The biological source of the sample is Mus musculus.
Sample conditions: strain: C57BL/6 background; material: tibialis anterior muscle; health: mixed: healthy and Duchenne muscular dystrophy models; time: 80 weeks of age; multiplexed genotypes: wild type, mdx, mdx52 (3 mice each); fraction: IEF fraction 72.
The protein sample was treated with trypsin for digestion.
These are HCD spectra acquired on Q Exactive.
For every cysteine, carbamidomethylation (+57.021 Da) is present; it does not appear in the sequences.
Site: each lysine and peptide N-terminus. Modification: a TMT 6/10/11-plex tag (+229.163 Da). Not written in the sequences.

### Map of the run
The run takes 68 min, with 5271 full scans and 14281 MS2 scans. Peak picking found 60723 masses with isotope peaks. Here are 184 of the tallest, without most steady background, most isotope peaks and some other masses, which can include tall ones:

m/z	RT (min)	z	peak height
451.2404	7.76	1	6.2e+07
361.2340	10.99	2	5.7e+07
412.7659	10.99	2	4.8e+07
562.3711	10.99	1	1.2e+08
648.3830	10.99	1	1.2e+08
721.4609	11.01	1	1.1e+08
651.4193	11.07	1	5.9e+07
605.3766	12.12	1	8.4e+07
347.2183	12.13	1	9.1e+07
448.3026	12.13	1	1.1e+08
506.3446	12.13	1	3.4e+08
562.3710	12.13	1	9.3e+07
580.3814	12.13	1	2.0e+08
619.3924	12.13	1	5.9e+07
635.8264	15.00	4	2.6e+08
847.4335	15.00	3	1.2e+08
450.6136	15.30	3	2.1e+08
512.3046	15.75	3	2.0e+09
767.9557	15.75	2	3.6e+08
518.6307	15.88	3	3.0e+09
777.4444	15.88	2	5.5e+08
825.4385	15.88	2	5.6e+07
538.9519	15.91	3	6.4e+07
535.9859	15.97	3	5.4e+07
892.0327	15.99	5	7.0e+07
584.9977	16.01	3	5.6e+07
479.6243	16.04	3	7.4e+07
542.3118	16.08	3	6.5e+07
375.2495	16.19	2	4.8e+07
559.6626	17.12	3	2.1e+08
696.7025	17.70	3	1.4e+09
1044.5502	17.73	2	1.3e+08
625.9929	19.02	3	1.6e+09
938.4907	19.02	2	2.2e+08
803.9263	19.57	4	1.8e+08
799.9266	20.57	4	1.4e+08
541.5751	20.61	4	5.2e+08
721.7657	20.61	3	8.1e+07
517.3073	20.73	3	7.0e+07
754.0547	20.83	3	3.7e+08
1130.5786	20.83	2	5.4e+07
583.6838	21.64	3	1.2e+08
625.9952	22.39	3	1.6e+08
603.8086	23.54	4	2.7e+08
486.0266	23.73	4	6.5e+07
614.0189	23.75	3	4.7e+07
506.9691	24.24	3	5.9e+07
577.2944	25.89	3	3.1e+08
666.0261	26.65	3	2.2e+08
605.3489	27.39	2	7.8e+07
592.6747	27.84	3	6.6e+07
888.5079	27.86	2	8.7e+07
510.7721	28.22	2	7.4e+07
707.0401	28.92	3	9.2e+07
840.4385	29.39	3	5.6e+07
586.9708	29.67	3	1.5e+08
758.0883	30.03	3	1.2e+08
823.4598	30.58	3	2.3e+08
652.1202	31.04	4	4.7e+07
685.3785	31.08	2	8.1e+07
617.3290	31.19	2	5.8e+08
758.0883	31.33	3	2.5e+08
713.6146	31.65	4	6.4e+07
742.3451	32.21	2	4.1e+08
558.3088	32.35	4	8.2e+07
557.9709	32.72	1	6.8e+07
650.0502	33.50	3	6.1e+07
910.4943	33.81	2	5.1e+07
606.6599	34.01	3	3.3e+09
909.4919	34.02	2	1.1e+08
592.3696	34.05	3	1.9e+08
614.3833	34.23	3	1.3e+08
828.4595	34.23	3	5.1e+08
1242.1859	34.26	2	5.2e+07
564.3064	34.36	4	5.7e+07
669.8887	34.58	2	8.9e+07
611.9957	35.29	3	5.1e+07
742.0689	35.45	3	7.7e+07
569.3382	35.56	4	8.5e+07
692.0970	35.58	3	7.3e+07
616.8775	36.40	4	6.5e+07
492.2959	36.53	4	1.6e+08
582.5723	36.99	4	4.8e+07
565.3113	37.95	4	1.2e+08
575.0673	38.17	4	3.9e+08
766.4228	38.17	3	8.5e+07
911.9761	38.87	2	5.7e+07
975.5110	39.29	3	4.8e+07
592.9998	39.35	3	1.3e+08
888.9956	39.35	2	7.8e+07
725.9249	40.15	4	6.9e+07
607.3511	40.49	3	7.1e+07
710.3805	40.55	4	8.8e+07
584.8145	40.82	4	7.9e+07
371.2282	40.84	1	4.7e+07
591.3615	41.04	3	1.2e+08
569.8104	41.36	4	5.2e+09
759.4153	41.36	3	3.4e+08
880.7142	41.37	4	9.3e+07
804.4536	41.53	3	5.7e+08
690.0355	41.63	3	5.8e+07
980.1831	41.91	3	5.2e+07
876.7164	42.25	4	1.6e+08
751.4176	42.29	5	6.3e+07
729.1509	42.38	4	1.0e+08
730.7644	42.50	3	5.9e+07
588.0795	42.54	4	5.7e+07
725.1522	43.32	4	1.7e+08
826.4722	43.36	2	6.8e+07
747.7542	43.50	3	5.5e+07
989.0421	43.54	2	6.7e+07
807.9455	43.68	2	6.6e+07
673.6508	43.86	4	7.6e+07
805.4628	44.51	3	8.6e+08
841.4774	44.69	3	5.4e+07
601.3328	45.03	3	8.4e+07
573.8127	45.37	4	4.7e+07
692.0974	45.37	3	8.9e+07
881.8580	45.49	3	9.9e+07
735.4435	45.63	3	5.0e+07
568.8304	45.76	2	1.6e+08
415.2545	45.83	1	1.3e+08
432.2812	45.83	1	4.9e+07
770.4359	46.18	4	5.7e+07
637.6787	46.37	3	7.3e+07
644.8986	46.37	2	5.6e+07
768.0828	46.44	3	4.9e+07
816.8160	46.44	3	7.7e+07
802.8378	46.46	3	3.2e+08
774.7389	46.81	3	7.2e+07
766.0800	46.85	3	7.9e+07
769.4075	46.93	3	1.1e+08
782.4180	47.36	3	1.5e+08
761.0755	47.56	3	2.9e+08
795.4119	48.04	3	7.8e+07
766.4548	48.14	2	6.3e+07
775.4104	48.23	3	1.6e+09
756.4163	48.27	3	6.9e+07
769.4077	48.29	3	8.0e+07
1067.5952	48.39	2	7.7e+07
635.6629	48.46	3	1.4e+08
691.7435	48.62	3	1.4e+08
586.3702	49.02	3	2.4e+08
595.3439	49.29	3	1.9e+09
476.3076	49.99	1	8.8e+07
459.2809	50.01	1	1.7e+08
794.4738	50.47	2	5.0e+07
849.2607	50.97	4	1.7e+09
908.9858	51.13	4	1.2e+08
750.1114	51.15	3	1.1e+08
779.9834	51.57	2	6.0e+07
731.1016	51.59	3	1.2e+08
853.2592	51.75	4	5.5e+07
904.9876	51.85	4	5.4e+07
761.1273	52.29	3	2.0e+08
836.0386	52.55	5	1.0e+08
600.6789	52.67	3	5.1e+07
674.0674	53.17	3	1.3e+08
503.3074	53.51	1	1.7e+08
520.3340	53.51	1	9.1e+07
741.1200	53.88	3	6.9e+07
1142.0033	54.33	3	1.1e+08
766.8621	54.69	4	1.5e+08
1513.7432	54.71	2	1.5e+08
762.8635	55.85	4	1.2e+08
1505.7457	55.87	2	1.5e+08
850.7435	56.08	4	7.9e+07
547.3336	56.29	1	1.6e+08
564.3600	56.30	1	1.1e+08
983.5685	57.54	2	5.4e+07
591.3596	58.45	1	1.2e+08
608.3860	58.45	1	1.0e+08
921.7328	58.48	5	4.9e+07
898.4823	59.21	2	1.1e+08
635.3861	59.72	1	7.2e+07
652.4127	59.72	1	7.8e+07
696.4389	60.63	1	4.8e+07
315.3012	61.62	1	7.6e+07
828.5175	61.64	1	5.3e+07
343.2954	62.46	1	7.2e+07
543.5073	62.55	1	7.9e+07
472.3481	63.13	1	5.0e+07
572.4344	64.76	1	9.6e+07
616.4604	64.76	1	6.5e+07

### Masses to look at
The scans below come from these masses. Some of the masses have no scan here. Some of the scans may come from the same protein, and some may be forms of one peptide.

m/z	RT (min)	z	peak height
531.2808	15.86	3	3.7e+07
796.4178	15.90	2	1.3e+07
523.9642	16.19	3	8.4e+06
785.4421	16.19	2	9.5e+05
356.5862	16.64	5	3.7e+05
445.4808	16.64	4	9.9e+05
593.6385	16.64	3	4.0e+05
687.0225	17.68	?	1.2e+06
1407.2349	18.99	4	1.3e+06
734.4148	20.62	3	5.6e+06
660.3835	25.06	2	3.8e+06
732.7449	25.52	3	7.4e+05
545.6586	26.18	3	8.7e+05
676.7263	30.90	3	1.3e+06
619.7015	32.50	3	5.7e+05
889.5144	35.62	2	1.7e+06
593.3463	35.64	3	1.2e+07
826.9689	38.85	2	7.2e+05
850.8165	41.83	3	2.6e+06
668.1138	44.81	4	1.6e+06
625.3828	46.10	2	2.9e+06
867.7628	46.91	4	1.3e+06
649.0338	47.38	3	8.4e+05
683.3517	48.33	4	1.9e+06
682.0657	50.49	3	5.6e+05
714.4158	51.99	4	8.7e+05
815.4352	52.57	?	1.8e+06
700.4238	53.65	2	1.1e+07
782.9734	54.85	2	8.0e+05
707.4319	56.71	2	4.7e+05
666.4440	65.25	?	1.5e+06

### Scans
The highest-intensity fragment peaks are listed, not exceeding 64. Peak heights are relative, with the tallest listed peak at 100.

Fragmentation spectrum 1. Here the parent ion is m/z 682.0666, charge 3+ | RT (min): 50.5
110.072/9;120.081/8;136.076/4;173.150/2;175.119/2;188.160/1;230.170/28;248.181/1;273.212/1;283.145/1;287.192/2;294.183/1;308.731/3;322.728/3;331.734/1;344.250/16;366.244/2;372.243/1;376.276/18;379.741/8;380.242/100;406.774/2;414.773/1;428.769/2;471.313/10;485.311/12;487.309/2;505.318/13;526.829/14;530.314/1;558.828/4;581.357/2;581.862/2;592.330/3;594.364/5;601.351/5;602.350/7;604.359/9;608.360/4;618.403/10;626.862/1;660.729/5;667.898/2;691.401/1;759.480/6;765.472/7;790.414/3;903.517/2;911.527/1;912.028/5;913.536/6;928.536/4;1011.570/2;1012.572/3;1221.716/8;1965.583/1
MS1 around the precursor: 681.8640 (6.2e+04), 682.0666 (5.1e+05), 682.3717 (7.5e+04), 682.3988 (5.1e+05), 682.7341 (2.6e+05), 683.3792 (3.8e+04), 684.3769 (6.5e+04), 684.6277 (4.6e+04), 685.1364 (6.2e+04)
Interpretation: GKDPLM(+15.99)YFIEK
Confidence: 0.99
Protein: Myomesin 2 (Myom2, Q14BI5)
Peak annotations: {"376.276": "y1", "505.318": "y2", "618.403": "y3", "765.472": "y4", "928.536": "y5", "287.192": "b1", "322.728": "b2++", "759.480": "b3", "380.242": "b3++", "428.769": "b4++", "485.311": "b5++", "558.828": "b6++", "487.309": "y2-H2O", "1011.570": "y6-CH4SO", "1221.716": "y8-CH4SO", "660.729": "p-CH4SO+++", "120.081": "imm(F)", "136.076": "imm(Y)", "230.170": "intact tag"}

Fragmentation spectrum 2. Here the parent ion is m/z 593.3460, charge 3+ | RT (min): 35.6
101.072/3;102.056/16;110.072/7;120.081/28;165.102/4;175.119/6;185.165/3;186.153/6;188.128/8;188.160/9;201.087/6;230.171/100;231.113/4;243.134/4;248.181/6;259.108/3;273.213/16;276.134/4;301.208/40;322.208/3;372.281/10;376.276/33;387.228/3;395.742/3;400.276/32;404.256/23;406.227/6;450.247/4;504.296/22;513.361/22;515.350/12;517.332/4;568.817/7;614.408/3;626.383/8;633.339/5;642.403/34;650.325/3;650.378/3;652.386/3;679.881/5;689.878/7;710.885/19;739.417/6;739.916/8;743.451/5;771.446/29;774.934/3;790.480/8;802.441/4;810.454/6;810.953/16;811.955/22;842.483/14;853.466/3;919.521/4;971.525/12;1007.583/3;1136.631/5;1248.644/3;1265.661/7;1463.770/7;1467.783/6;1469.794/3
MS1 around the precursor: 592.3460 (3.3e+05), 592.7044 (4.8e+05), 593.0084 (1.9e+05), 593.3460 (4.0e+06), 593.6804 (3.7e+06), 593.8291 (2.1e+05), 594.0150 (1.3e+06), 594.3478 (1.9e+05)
Interpretation: AVLEEAEFQRK
Confidence: 0.99
Protein: Myomesin 2 (Myom2, Q14BI5)
Peak annotations: {"376.276": "y1", "404.256": "y4++", "1007.583": "y6", "504.296": "y6++", "1136.631": "y7", "568.817": "y7++", "1265.661": "y8", "633.339": "y8++", "689.878": "y9++", "739.417": "y10++", "301.208": "b1", "400.276": "b2", "513.361": "b3", "642.403": "b4", "771.446": "b5", "842.483": "b6", "971.525": "b7", "515.350": "y2-NH3", "322.208": "y3-NH3++", "790.480": "y4-NH3", "395.742": "y4-NH3++", "919.521": "y5-NH3", "1248.644": "y8-NH3", "273.213": "a1", "372.281": "a2", "614.408": "a4", "743.451": "a5", "201.087": "internal EA", "243.134": "internal LE", "276.134": "internal FQ", "101.072": "imm(Q)", "102.056": "imm(E)", "120.081": "imm(F)", "230.171": "intact tag", "739.916": "y10++ 13C"}

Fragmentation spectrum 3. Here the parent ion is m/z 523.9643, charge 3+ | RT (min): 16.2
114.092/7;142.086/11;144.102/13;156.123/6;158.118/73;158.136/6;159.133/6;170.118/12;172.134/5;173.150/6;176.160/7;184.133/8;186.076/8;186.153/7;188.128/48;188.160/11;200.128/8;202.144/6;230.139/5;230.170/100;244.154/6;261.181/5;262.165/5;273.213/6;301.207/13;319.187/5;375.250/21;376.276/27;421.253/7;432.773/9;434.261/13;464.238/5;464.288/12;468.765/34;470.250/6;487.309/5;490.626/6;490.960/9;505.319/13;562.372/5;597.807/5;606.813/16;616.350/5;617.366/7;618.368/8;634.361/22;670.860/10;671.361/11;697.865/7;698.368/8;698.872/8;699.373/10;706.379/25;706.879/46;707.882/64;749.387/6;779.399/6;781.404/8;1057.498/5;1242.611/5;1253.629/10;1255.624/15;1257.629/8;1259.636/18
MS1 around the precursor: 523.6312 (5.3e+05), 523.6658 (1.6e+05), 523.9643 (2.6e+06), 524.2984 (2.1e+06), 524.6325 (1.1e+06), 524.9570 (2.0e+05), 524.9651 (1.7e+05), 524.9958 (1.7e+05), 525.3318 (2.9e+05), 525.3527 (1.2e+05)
Interpretation: AM(+31.99)KDEEK
Confidence: 0.90
Protein: Tropomyosin beta chain (Tpm2, P58774) (or a close relative)
Peak annotations: {"376.276": "y1", "505.319": "y2", "634.361": "y3", "749.387": "y4", "301.207": "b1", "464.238": "b2", "468.765": "b4++", "597.807": "b6++", "487.309": "y2-H2O", "244.154": "y2-H2O++", "616.350": "y3-H2O", "273.213": "a1", "230.170": "intact tag"}

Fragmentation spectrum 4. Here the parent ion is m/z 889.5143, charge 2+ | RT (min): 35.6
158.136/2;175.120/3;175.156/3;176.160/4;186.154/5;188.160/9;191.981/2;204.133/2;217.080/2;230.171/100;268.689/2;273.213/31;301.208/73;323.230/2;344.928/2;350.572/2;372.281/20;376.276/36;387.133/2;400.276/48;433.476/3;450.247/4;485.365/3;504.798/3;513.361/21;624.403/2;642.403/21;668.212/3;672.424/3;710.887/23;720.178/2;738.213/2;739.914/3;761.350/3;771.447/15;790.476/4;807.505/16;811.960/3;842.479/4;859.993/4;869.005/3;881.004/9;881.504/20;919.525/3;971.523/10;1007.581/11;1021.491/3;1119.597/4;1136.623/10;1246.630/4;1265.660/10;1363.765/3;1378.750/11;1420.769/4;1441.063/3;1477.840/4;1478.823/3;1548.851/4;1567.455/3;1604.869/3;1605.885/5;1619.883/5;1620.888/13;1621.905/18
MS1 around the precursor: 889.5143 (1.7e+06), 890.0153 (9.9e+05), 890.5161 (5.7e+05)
The same neutral mass as scan 2, at another charge and at about the same time. Recurring here: scan 2's b4, b5, b6, b7, y1, y6, y7 and y8.
Interpretation: AVLEEAEFQRK
Confidence: 0.99
Protein: Myomesin 2 (Myom2, Q14BI5)
Peak annotations: {"376.276": "y1", "807.505": "y4", "1007.581": "y6", "1136.623": "y7", "1265.660": "y8", "1378.750": "y9", "1477.840": "y10", "301.208": "b1", "400.276": "b2", "513.361": "b3", "642.403": "b4", "771.447": "b5", "842.479": "b6", "971.523": "b7", "1246.630": "b9", "790.476": "y4-NH3", "919.525": "y5-NH3", "1119.597": "y7-NH3", "624.403": "b4-H2O", "273.213": "a1", "372.281": "a2", "485.365": "a3", "881.004": "p-NH3++", "230.171": "intact tag"}

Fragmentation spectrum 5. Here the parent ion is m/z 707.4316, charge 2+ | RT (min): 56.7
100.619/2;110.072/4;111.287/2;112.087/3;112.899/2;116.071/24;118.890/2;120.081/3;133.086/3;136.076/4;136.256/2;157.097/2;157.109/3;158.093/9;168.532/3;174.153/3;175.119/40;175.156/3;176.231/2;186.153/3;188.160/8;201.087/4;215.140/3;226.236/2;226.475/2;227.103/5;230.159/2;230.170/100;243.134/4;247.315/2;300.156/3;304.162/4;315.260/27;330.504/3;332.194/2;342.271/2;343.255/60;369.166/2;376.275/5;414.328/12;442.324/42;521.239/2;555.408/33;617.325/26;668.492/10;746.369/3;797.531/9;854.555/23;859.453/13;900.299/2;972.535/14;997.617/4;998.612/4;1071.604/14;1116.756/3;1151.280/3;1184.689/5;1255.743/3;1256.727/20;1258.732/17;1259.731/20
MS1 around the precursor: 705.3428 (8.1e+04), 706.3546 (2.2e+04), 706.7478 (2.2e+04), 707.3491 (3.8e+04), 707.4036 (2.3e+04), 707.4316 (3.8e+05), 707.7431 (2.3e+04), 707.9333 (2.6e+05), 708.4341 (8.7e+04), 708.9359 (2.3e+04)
Interpretation: LVILEGE(+14.02)LER
Confidence: 0.90
Protein: Tropomyosin beta chain (Tpm2, P58774)
Peak annotations: {"175.119": "y1", "304.162": "y2", "617.325": "y5", "746.369": "y6", "859.453": "y7", "972.535": "y8", "1071.604": "y9", "343.255": "b1", "442.324": "b2", "555.408": "b3", "668.492": "b4", "797.531": "b5", "854.555": "b6", "997.617": "b7", "157.109": "y1-H2O", "158.093": "y1-NH3", "315.260": "a1", "414.328": "a2", "201.087": "internal GE(+14.02)", "215.140": "internal LE-CO", "243.134": "internal LE", "300.156": "internal LEG", "112.087": "imm(R-NH3)", "230.170": "intact tag", "998.612": "b7 13C"}

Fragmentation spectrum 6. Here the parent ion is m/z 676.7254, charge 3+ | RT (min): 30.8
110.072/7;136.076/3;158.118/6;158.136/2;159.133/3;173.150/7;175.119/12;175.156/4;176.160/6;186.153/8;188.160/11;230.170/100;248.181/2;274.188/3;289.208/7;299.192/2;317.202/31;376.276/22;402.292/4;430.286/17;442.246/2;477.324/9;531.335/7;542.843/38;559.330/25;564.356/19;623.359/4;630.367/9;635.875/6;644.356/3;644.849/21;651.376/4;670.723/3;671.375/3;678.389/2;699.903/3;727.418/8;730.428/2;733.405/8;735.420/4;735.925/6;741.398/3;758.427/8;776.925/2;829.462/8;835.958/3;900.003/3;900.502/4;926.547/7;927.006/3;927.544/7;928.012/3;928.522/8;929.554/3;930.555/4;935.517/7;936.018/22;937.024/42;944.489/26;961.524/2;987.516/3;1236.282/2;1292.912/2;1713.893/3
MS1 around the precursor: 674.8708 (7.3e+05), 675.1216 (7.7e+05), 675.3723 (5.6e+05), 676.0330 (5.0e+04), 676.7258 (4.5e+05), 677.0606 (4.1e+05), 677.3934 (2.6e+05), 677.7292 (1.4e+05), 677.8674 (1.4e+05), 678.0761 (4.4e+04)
Interpretation: SLEAQADKYSTK
Confidence: 0.99
Protein: Tropomyosin beta chain (Tpm2, P58774)
Peak annotations: {"376.276": "y1", "477.324": "y2", "564.356": "y3", "727.418": "y4", "542.843": "y5++", "635.875": "y7++", "699.903": "y8++", "735.420": "y9++", "317.202": "b1", "430.286": "b2", "559.330": "b3", "630.367": "b4", "758.427": "b5", "829.462": "b6", "944.489": "b7", "651.376": "b8++", "741.398": "b5-NH3", "289.208": "a1", "402.292": "a2", "531.335": "a3", "730.428": "a5", "670.723": "p-H2O+++", "136.076": "imm(Y)", "230.170": "intact tag", "735.925": "y9++ 13C"}

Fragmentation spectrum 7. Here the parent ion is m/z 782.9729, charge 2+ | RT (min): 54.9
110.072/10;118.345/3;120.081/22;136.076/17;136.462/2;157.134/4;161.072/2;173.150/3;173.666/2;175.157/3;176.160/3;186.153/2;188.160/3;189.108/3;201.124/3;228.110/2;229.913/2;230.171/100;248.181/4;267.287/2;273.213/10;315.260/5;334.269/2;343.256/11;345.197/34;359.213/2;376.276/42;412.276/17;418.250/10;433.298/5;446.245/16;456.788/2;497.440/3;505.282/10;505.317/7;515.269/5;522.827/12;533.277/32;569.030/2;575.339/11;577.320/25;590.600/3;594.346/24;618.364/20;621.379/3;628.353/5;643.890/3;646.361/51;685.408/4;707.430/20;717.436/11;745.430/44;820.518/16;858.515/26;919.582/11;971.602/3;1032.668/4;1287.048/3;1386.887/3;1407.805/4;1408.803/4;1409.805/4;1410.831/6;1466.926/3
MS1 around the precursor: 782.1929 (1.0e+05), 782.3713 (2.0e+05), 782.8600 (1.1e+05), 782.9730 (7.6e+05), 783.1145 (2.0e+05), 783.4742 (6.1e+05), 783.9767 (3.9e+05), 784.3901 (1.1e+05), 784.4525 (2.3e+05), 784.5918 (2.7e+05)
Interpretation: DTSLVILW(+31.99)K
Confidence: 0.90
Protein: Myomesin 2 (Myom2, Q14BI5)
Peak annotations: {"376.276": "y1", "594.346": "y2", "707.430": "y3", "820.518": "y4", "919.582": "y5", "1032.668": "y6", "345.197": "b1", "446.245": "b2", "533.277": "b3", "646.361": "b4", "745.430": "b5", "858.515": "b6", "971.602": "b7", "577.320": "y2-NH3", "515.269": "b3-H2O", "628.353": "b4-H2O", "418.250": "a2", "505.282": "a3", "618.364": "a4", "717.436": "a5", "201.124": "internal SL", "230.171": "intact tag"}

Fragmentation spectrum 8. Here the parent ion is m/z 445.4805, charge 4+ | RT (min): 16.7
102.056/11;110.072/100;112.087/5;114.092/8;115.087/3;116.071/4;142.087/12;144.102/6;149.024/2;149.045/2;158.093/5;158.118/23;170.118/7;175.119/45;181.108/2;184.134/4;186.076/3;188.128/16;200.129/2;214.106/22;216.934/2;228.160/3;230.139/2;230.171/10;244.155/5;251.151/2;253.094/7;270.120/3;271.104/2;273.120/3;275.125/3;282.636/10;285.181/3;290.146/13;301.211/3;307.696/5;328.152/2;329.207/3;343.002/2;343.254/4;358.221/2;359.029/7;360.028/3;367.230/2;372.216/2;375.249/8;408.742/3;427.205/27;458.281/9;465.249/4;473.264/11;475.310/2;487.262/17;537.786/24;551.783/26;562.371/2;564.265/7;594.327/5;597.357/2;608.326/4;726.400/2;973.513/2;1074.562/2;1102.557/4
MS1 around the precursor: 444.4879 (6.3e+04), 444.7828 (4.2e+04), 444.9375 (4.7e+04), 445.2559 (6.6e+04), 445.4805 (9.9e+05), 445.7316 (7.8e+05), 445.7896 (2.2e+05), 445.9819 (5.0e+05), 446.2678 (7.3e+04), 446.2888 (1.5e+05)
Interpretation: LDRETEELHHDR
Confidence: 0.99
Protein: Endothelial differentiation-related factor 1 (Edf1, Q9JMG1)
Peak annotations: {"175.119": "y1", "290.146": "y2", "427.205": "y3", "214.106": "y3++", "564.265": "y4", "282.636": "y4++", "343.254": "b1", "458.281": "b2", "307.696": "b3++", "372.216": "b4++", "973.513": "b6", "487.262": "b6++", "1102.557": "b7", "551.783": "b7++", "608.326": "b8++", "158.093": "y1-NH3", "273.120": "y2-NH3", "597.357": "b3-NH3", "726.400": "b4-NH3", "1074.562": "a7", "251.151": "internal LH", "253.094": "internal HD", "275.125": "internal HH", "102.056": "imm(E)", "110.072": "imm(H)", "112.087": "imm(R-NH3)", "230.171": "intact tag"}

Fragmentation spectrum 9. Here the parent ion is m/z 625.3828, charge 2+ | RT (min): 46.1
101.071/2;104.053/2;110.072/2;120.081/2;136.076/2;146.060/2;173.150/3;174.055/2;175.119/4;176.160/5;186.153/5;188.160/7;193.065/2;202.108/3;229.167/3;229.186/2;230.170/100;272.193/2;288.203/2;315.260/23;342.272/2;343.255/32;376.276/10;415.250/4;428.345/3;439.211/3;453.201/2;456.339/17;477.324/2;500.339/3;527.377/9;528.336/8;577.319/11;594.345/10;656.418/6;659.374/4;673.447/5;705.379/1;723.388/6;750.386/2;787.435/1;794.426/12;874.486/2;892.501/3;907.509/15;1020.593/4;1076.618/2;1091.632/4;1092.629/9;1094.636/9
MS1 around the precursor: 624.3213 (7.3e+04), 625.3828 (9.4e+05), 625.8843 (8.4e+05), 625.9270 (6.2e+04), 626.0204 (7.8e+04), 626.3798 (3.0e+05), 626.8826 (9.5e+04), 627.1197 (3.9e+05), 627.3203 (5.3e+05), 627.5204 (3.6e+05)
Interpretation: no reliable match

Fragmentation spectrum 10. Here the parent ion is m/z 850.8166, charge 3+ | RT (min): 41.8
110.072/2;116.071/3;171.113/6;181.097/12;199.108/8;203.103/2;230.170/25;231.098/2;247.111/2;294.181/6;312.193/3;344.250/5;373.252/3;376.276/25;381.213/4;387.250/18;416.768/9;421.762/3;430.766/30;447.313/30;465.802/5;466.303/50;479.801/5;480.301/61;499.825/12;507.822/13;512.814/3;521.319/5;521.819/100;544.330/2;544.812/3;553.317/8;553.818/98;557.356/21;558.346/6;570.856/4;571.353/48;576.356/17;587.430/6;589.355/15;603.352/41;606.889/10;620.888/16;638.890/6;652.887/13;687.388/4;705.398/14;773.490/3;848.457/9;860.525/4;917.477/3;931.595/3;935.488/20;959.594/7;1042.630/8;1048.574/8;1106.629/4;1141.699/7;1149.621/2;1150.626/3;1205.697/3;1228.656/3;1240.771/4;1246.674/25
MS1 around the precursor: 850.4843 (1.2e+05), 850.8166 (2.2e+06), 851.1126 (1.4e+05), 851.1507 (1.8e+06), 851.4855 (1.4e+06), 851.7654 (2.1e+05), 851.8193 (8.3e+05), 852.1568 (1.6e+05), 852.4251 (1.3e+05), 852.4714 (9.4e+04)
Interpretation: KGESVM(+15.99)VVPTLSE(+14.02)EEAK
Confidence: 0.90
Protein: Peroxiredoxin-6 (Prdx6, O08709)
Peak annotations: {"376.276": "y1", "447.313": "y2", "576.356": "y3", "705.398": "y4", "848.457": "y5", "935.488": "y6", "1048.574": "y7", "1149.621": "y8", "1246.674": "y9", "587.430": "b1", "773.490": "b3", "387.250": "b3++", "860.525": "b4", "430.766": "b4++", "959.594": "b5", "480.301": "b5++", "1106.629": "b6", "553.818": "b6++", "1205.697": "b7", "603.352": "b7++", "652.887": "b8++", "558.346": "y3-H2O", "687.388": "y4-H2O", "917.477": "y6-H2O", "1228.656": "y9-H2O", "421.762": "b4-H2O++", "1042.630": "b6-CH4SO", "544.812": "b6-H2O++", "1141.699": "b7-CH4SO", "1240.771": "b8-CH4SO", "931.595": "a5", "171.113": "internal PT-CO", "181.097": "internal PT-H2O", "199.108": "internal PT", "203.103": "internal SE(+14.02)-CO", "231.098": "internal SE(+14.02)", "247.111": "internal VM(+15.99)", "294.181": "internal PTL-H2O", "312.193": "internal PTL", "230.170": "intact tag", "1150.626": "y8 13C"}

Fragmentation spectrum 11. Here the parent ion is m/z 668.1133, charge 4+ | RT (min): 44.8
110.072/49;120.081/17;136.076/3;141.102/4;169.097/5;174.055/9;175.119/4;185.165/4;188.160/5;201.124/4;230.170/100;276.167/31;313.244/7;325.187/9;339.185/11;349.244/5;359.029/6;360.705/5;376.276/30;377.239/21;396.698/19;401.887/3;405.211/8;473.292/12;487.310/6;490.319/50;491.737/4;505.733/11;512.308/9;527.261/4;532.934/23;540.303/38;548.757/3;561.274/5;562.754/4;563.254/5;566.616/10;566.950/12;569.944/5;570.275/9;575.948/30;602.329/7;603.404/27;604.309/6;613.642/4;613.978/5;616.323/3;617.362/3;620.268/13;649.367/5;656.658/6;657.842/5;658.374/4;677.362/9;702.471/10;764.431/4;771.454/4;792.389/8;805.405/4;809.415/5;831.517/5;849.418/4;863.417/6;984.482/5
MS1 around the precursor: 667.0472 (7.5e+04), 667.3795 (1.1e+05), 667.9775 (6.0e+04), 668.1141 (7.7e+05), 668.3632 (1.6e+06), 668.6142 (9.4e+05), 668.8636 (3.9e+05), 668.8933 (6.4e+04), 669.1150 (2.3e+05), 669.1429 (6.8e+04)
Interpretation: FYHDW(+31.99)NDKEIEVLNK
Confidence: 0.90
Protein: Obg-like ATPase 1 (Ola1, Q9CZ30)
Peak annotations: {"376.276": "y1", "490.319": "y2", "603.404": "y3", "702.471": "y4", "831.517": "y5", "377.239": "b1", "540.303": "b2", "677.362": "b3", "339.185": "b3++", "792.389": "b4", "396.698": "b4++", "505.733": "b5++", "562.754": "b6++", "620.268": "b7++", "532.934": "b8+++", "863.417": "b9++", "575.948": "b9+++", "613.642": "b10+++", "984.482": "b11++", "656.658": "b11+++", "473.292": "y2-NH3", "349.244": "a1", "512.308": "a2", "649.367": "a3", "487.310": "internal KE", "805.405": "internal W(+31.99)NDK", "110.072": "imm(H)", "120.081": "imm(F)", "136.076": "imm(Y)", "230.170": "intact tag", "563.254": "b6++ 13C", "613.978": "b10+++ 13C"}

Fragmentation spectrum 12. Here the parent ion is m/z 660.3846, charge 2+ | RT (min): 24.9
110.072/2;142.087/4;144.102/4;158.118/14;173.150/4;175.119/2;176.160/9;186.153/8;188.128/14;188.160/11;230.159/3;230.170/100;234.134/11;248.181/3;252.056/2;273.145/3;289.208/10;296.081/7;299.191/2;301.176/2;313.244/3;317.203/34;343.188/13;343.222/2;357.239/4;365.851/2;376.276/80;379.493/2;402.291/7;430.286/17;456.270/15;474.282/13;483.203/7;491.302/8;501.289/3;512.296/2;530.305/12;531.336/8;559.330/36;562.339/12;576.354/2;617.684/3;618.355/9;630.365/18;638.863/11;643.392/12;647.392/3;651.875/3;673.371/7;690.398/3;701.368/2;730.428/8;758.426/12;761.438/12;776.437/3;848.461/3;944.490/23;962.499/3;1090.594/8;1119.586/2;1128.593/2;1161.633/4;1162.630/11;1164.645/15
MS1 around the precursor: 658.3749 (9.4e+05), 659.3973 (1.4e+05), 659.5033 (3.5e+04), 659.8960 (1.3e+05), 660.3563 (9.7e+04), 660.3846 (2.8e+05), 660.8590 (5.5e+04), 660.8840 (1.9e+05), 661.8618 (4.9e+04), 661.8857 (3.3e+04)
Against scan 6, this peptide measures about 708.40 Da lighter. Recurring here: that scan's b1, b2, b3, b4, b5, b7 and y1.
Interpretation: SLEAQADK
Confidence: 0.99
Protein: Tropomyosin beta chain (Tpm2, P58774)
Peak annotations: {"376.276": "y1", "491.302": "y2", "562.339": "y3", "690.398": "y4", "761.438": "y5", "317.203": "b1", "430.286": "b2", "559.330": "b3", "630.365": "b4", "758.426": "b5", "944.490": "b7", "474.282": "y2-NH3", "673.371": "y4-NH3", "289.208": "a1", "402.291": "a2", "531.336": "a3", "730.428": "a5", "651.875": "p-NH3++", "230.170": "intact tag"}

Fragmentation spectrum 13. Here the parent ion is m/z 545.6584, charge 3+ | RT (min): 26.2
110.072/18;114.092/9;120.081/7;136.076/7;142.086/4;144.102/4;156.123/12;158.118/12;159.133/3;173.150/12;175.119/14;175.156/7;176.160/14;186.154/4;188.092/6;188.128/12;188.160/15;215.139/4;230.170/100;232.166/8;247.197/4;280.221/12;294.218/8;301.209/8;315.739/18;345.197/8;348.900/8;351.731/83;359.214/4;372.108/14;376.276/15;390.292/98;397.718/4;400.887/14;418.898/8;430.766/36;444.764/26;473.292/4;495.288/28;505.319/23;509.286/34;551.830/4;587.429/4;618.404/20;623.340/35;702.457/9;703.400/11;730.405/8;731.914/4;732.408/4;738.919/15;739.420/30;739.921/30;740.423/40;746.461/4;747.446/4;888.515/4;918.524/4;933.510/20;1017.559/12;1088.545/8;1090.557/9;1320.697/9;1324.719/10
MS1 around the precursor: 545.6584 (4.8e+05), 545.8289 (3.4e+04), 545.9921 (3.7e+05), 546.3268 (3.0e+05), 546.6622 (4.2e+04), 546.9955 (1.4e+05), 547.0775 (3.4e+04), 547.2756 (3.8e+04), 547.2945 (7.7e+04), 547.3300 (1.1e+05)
Interpretation: no peptide assigned

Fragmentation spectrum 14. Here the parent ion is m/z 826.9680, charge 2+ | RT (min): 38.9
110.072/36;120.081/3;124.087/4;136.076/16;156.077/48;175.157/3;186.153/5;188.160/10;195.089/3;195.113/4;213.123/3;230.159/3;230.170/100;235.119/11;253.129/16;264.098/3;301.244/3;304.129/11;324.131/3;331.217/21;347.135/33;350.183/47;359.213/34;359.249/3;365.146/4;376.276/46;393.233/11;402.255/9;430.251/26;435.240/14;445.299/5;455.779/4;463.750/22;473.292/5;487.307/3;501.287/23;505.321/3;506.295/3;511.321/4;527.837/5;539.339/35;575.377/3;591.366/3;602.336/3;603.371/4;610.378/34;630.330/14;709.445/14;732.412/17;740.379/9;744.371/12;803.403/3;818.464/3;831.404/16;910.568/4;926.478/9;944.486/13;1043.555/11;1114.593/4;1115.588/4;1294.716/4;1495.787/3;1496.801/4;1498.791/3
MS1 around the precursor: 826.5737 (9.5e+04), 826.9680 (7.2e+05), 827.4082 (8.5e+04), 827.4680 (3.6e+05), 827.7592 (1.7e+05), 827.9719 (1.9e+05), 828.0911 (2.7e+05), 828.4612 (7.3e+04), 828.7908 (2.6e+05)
Interpretation: EAAENSLVAYK
Confidence: 0.99
Protein: 14-3-3 protein epsilon (Ywhae, P62259)
Peak annotations: {"376.276": "y1", "539.339": "y2", "610.378": "y3", "709.445": "y4", "1294.716": "y10", "359.213": "b1", "430.251": "b2", "501.287": "b3", "630.330": "b4", "744.371": "b5", "831.404": "b6", "944.486": "b7", "1043.555": "b8", "1114.593": "b9", "359.249": "y1-NH3", "926.478": "b7-H2O", "331.217": "a1", "402.255": "a2", "473.292": "a3", "602.336": "a4", "136.076": "imm(Y)", "230.170": "intact tag", "1115.588": "b9 13C"}

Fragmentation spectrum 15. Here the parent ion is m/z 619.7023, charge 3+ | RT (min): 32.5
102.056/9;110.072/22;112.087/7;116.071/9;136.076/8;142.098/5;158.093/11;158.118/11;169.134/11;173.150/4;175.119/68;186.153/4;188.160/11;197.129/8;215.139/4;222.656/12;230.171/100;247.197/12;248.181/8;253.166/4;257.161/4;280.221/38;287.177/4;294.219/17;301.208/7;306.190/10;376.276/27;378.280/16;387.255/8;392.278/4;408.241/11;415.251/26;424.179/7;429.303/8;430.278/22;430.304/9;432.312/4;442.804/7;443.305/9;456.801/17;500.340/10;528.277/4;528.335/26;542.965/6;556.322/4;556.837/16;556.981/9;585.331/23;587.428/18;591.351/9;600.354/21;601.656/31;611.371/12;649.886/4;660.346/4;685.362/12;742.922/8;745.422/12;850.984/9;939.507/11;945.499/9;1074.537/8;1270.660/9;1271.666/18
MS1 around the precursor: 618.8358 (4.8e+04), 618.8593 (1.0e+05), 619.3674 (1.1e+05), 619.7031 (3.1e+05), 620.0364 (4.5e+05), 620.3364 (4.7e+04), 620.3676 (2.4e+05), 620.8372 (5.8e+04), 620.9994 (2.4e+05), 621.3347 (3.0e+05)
Interpretation: KPVEAESVEGVVR
Confidence: 0.99
Protein: Integrator complex subunit 4 (Ints4, Q8CIM8)
Peak annotations: {"175.119": "y1", "430.278": "y4", "745.422": "y7", "945.499": "y9", "1074.537": "y10", "1270.660": "y12", "587.428": "b1", "294.219": "b1++", "392.278": "b3++", "456.801": "b4++", "556.837": "b6++", "600.354": "b7++", "649.886": "b8++", "742.922": "b10++", "158.093": "y1-NH3", "257.161": "y2-NH3", "591.351": "b7-H2O++", "102.056": "imm(E)", "112.087": "imm(R-NH3)", "230.171": "intact tag"}

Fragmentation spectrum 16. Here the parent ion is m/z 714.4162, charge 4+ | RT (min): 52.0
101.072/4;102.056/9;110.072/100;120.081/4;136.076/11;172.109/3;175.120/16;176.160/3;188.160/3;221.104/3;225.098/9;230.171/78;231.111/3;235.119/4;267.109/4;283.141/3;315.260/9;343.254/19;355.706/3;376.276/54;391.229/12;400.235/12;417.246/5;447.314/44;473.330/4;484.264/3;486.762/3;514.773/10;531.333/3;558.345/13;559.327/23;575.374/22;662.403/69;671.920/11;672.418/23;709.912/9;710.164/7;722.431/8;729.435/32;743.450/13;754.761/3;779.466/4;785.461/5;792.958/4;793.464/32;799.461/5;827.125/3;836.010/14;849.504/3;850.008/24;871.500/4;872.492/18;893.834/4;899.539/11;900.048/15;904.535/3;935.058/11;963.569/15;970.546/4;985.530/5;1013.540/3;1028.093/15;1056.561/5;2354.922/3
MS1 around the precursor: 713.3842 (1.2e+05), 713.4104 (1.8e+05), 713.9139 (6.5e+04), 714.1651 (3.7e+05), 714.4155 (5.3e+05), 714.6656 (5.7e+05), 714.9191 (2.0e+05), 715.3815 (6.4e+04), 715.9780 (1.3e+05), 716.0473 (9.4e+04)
Interpretation: LSEIAELKDQLVAGEHSQAK via the M+1 peak
Confidence: 0.99
Protein: Spectrin alpha chain, erythrocytic 1 (Spta1, P08032)
Peak annotations: {"376.276": "y1", "447.314": "y2", "575.374": "y3", "662.403": "y4", "799.461": "y5", "400.235": "y5++", "985.530": "y7", "1056.561": "y8", "343.254": "b1", "559.327": "b3", "672.418": "b4", "743.450": "b5", "872.492": "b6", "671.920": "b8++", "729.435": "b9++", "793.464": "b10++", "850.008": "b11++", "899.539": "b12++", "935.058": "b13++", "963.569": "b14++", "1028.093": "b15++", "558.345": "y3-NH3", "391.229": "y5-H2O++", "484.264": "y7-H2O++", "315.260": "a1", "531.333": "a3", "709.912": "p-NH3++++", "225.098": "internal HS", "267.109": "internal EH", "101.072": "imm(Q)", "102.056": "imm(E)", "110.072": "imm(H)", "230.171": "intact tag", "710.164": "p-NH3++++ 13C", "900.048": "b12++ 13C"}

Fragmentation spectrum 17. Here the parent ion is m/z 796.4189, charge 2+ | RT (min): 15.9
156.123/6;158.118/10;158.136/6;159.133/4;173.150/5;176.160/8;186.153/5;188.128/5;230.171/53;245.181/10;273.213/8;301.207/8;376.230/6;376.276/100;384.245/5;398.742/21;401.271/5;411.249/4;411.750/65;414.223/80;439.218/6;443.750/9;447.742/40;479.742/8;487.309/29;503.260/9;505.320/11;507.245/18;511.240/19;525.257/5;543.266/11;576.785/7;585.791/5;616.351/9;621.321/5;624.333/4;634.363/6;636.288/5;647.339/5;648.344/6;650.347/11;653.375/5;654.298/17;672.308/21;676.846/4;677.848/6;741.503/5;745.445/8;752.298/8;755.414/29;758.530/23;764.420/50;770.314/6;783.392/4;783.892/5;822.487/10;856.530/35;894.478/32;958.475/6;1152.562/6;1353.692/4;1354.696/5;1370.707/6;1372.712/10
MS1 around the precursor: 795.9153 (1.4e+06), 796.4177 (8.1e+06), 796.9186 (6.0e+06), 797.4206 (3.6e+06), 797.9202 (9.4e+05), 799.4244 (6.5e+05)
Compared with scan 3, the neutral mass is about 21.95 Da heavier. Shared peaks include scan 3's b1, y1, y2 and y3. Shifted by that mass, divided by the ion's charge: scan 3's b4++ to 479.742.
Interpretation: AM(+15.99)KDEEK plus a calcium ion in place of two protons (+37.947 Da), site not determined
Confidence: 0.90
Protein: Tropomyosin beta chain (Tpm2, P58774) (or a close relative)
Peak annotations: {"376.276": "y1", "505.320": "y2", "634.363": "y3", "301.207": "b1", "958.475": "b4", "479.742": "b4++", "487.309": "y2-H2O", "616.351": "y3-H2O", "770.314": "y4-NH3", "384.245": "b2-CH4SO", "741.503": "b3-CH4SO", "894.478": "b4-CH4SO", "1152.562": "b6-CH4SO", "273.213": "a1", "764.420": "p-CH4SO++", "230.171": "intact tag"}

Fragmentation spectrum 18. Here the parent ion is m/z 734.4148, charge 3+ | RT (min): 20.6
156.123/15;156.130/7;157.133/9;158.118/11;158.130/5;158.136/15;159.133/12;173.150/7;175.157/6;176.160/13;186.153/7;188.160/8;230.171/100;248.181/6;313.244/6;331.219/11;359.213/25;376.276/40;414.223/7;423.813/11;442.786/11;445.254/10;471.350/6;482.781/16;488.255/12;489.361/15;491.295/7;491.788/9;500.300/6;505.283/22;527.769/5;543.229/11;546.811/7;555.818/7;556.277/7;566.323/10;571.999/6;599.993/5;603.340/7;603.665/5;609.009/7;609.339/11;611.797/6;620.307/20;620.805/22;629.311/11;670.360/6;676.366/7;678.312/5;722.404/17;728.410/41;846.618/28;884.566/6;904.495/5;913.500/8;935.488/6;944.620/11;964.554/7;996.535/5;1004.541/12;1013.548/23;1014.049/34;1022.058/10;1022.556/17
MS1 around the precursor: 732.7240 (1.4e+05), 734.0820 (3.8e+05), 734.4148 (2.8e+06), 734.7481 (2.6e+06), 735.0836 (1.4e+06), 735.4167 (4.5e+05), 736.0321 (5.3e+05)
Interpretation: unassigned

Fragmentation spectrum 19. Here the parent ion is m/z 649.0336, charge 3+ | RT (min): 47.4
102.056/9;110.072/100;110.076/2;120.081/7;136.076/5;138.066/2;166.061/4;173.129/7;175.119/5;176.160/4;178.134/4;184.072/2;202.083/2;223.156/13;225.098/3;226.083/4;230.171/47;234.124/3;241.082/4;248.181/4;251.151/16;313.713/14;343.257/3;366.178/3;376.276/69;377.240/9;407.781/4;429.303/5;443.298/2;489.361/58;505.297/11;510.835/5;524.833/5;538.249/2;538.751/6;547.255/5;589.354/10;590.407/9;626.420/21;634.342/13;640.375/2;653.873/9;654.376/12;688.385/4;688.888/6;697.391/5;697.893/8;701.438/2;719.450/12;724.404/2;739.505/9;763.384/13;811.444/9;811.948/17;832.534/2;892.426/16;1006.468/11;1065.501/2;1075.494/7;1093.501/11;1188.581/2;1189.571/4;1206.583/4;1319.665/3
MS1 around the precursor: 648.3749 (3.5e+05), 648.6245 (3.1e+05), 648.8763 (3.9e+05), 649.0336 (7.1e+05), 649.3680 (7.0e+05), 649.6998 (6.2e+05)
Interpretation: FQEEENSLLHLK
Confidence: 0.99
Protein: Serum paraoxonase/arylesterase 2 (Pon2, Q62086)
Peak annotations: {"376.276": "y1", "489.361": "y2", "626.420": "y3", "313.713": "y3++", "739.505": "y4", "377.240": "b1", "505.297": "b2", "634.342": "b3", "763.384": "b4", "892.426": "b5", "1006.468": "b6", "1093.501": "b7", "1206.583": "b8", "1319.665": "b9", "1075.494": "b7-H2O", "1188.581": "b8-H2O", "1065.501": "a7", "184.072": "internal NS-H2O", "202.083": "internal NS", "223.156": "internal LH-CO", "251.151": "internal LH", "102.056": "imm(E)", "110.072": "imm(H)", "120.081": "imm(F)", "230.171": "intact tag"}

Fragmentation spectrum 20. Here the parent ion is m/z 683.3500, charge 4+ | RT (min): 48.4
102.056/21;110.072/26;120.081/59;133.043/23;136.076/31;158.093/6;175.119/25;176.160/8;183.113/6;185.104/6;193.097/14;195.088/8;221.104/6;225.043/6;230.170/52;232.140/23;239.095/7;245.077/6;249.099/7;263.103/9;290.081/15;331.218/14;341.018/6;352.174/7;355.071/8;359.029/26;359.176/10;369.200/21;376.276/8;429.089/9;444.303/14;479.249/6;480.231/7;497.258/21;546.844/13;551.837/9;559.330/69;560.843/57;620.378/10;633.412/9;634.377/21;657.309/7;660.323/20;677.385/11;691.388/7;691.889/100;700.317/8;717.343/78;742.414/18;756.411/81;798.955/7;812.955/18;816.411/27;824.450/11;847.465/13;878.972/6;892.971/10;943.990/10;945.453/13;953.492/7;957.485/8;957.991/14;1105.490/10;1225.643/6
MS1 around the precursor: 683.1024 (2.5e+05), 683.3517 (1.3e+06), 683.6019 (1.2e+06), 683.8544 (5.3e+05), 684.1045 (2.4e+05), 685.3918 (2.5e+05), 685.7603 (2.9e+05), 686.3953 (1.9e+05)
Interpretation: TLDFGKFDEICEVGYQHGR via the M+1 peak
Confidence: 0.99
Protein: Patatin-like phospholipase domain-containing protein 7 (Pnpla7, A2AJ88)
Peak annotations: {"175.119": "y1", "232.140": "y2", "369.200": "y3", "185.104": "y3++", "497.258": "y4", "660.323": "y5", "717.343": "y6", "359.176": "y6++", "816.411": "y7", "945.453": "y8", "1105.490": "y9", "331.218": "b1", "444.303": "b2", "559.330": "b3", "560.843": "b6++", "634.377": "b7++", "691.889": "b8++", "756.411": "b9++", "812.955": "b10++", "892.971": "b11++", "957.485": "b12++", "158.093": "y1-NH3", "352.174": "y3-NH3", "479.249": "y4-H2O", "480.231": "y4-NH3", "700.317": "y6-NH3", "551.837": "b6-H2O++", "195.088": "internal HG", "245.077": "internal DE", "263.103": "internal DF", "290.081": "internal CE", "677.385": "internal DFGK", "102.056": "imm(E)", "110.072": "imm(H)", "120.081": "imm(F)", "133.043": "imm(C(cam))", "136.076": "imm(Y)", "230.170": "intact tag", "957.991": "b12++ 13C"}

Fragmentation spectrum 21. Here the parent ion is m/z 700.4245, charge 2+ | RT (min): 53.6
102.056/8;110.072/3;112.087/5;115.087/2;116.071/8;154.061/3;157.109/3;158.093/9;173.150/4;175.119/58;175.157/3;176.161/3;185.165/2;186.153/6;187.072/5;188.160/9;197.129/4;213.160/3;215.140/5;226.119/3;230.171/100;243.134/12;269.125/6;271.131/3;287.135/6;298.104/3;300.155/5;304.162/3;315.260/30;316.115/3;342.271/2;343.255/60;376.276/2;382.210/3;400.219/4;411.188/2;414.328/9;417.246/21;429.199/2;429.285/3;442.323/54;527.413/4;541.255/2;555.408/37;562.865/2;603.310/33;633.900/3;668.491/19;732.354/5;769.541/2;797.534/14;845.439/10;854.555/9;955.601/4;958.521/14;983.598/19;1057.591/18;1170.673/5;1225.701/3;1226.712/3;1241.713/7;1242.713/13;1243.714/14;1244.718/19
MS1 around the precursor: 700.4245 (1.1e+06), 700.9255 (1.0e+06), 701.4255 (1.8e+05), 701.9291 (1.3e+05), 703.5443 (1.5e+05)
Relative to scan 5, this peptide measures about 14.01 Da lighter. Recurring here: scan 5's b1, b2, b3, b4, b5, b6, y1 and y2. Shifted by that mass: scan 5's b7 to 983.598, y5 to 603.310, y6 to 732.354, y7 to 845.439, y8 to 958.521.
Interpretation: LVILEGELER
Confidence: 0.99
Protein: Tropomyosin beta chain (Tpm2, P58774)
Peak annotations: {"175.119": "y1", "304.162": "y2", "417.246": "y3", "603.310": "y5", "732.354": "y6", "845.439": "y7", "958.521": "y8", "1057.591": "y9", "343.255": "b1", "442.323": "b2", "555.408": "b3", "668.491": "b4", "797.534": "b5", "854.555": "b6", "983.598": "b7", "157.109": "y1-H2O", "158.093": "y1-NH3", "287.135": "y2-NH3", "400.219": "y3-NH3", "315.260": "a1", "414.328": "a2", "527.413": "a3", "769.541": "a5", "955.601": "a7", "185.165": "internal VI-CO", "187.072": "internal EG", "213.160": "internal VI", "215.140": "internal LE-CO", "243.134": "internal LE", "298.104": "internal EGE-H2O", "300.155": "internal LEG", "316.115": "internal EGE", "429.199": "internal LEGE", "102.056": "imm(E)", "112.087": "imm(R-NH3)", "230.171": "intact tag"}

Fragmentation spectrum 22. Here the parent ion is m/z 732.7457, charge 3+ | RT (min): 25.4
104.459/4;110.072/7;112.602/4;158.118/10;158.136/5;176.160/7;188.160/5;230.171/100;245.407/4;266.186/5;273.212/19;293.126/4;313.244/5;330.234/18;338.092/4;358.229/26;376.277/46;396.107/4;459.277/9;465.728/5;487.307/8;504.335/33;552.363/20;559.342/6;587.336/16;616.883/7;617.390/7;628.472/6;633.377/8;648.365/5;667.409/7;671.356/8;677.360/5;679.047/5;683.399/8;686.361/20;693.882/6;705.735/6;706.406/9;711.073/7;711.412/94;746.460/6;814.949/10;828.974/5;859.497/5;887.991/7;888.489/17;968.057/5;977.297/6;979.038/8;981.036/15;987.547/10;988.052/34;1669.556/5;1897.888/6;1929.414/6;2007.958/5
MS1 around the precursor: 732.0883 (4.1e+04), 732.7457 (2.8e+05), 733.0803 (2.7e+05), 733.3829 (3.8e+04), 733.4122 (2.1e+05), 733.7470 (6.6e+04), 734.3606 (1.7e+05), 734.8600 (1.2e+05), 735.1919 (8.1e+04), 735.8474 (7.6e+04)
Interpretation: QTQM(+15.99)ETEKLEQK
Confidence: 0.99
Protein: Presequence protease, mitochondrial (Pitrm1, Q8K411)
Peak annotations: {"376.277": "y1", "504.335": "y2", "633.377": "y3", "746.460": "y4", "552.363": "y5++", "616.883": "y6++", "667.409": "y7++", "358.229": "b1", "459.277": "b2", "587.336": "b3", "487.307": "y2-NH3", "330.234": "a1", "559.342": "a3", "711.412": "p-CH4SO+++", "230.171": "intact tag", "617.390": "y6++ 13C"}

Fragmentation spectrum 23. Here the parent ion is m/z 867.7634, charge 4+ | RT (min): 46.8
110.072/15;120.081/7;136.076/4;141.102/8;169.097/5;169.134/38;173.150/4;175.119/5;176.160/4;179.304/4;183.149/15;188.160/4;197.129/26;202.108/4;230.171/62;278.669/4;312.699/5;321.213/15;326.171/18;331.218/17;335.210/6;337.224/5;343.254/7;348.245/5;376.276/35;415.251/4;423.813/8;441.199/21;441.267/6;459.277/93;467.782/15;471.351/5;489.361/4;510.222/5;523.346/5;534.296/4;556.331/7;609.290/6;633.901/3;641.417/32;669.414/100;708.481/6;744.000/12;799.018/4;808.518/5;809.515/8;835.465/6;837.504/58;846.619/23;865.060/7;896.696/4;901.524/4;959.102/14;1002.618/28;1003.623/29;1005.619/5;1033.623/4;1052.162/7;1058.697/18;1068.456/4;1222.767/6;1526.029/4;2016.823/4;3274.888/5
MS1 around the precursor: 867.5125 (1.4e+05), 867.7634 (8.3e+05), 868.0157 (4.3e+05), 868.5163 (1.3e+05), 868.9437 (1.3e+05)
Interpretation: TQPIPAPVEDSVSSTIEAKPDLKK via the M+1 peak
Confidence: 0.98
Protein: Cytoskeleton-associated protein 5 (Ckap5, A2AGT5)
Peak annotations: {"376.276": "y1", "846.619": "y3", "423.813": "y3++", "1058.697": "y5", "708.481": "y6++", "744.000": "y7++", "808.518": "y8++", "865.060": "y9++", "959.102": "y11++", "1002.618": "y12++", "1052.162": "y13++", "331.218": "b1", "459.277": "b2", "556.331": "b3", "669.414": "b4", "837.504": "b6", "1033.623": "b8", "441.267": "b2-H2O", "641.417": "a4", "141.102": "internal PA-CO", "169.097": "internal PA", "169.134": "internal PV-CO", "197.129": "internal PV", "326.171": "internal PVE", "441.199": "internal PVED", "471.351": "internal LK", "609.290": "internal PAPVED", "230.171": "intact tag"}

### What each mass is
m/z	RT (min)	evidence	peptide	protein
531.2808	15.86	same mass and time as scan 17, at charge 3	AM(+15.99)KDEEK, carrying a calcium ion in place of two protons (+37.947 Da) at an undetermined site	Tpm2 (or a close relative)
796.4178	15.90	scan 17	AM(+15.99)KDEEK + a calcium ion in place of two protons (+37.947 Da) (site open)	Tpm2 (or a close relative)
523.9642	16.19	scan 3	AM(+31.99)KDEEK	Tpm2 (or a close relative)
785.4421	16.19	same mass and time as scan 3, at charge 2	AM(+31.99)KDEEK	Tpm2 (or a close relative)
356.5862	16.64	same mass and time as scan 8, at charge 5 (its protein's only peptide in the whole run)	LDRETEELHHDR	Edf1 (rests on one peptide)
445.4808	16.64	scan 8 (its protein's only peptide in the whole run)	LDRETEELHHDR	Edf1 (rests on one peptide)
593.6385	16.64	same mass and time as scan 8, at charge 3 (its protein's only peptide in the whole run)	LDRETEELHHDR	Edf1 (rests on one peptide)
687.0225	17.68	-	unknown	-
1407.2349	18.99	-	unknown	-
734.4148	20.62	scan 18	unknown	-
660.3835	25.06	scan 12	SLEAQADK	Tpm2
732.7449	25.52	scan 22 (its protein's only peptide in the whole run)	QTQM(+15.99)ETEKLEQK	Pitrm1 (rests on one peptide)
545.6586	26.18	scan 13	unknown	-
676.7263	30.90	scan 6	SLEAQADKYSTK	Tpm2
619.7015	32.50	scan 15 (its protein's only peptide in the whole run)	KPVEAESVEGVVR	Ints4 (rests on one peptide)
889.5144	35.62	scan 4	AVLEEAEFQRK	Myom2
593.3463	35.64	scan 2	AVLEEAEFQRK	Myom2
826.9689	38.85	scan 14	EAAENSLVAYK	Ywhae
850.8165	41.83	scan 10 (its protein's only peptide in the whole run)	KGESVM(+15.99)VVPTLSE(+14.02)EEAK	Prdx6 (rests on one peptide)
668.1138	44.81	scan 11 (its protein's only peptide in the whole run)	FYHDW(+31.99)NDKEIEVLNK	Ola1 (rests on one peptide)
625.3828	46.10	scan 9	unknown	-
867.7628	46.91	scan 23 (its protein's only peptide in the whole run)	TQPIPAPVEDSVSSTIEAKPDLKK via the M+1 peak	Ckap5 (rests on one peptide)
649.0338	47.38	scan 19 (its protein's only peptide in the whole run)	FQEEENSLLHLK	Pon2 (rests on one peptide)
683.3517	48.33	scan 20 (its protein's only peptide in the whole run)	TLDFGKFDEICEVGYQHGR via the M+1 peak	Pnpla7 (rests on one peptide)
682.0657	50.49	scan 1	GKDPLM(+15.99)YFIEK	Myom2
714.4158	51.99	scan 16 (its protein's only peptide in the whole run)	LSEIAELKDQLVAGEHSQAK via the M+1 peak	Spta1 (rests on one peptide)
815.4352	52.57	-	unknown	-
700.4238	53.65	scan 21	LVILEGELER	Tpm2
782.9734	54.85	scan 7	DTSLVILW(+31.99)K	Myom2
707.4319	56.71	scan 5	LVILEGE(+14.02)LER	Tpm2
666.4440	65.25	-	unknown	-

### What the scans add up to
- Scans 1, 2, 4 and 7: 3 peptides of Myomesin 2 (Myom2, Q14BI5). These scans cover residues 538-548, 826-834 and 1112-1122 of its 1463 residues.
- Scans 3, 5, 6, 12, 17 and 21: 4 peptides of Tropomyosin beta chain (Tpm2, P58774). These scans cover residues 134-140, 169-178 and 206-217 of its 284 residues. 1 of the peptides could also come from a close relative.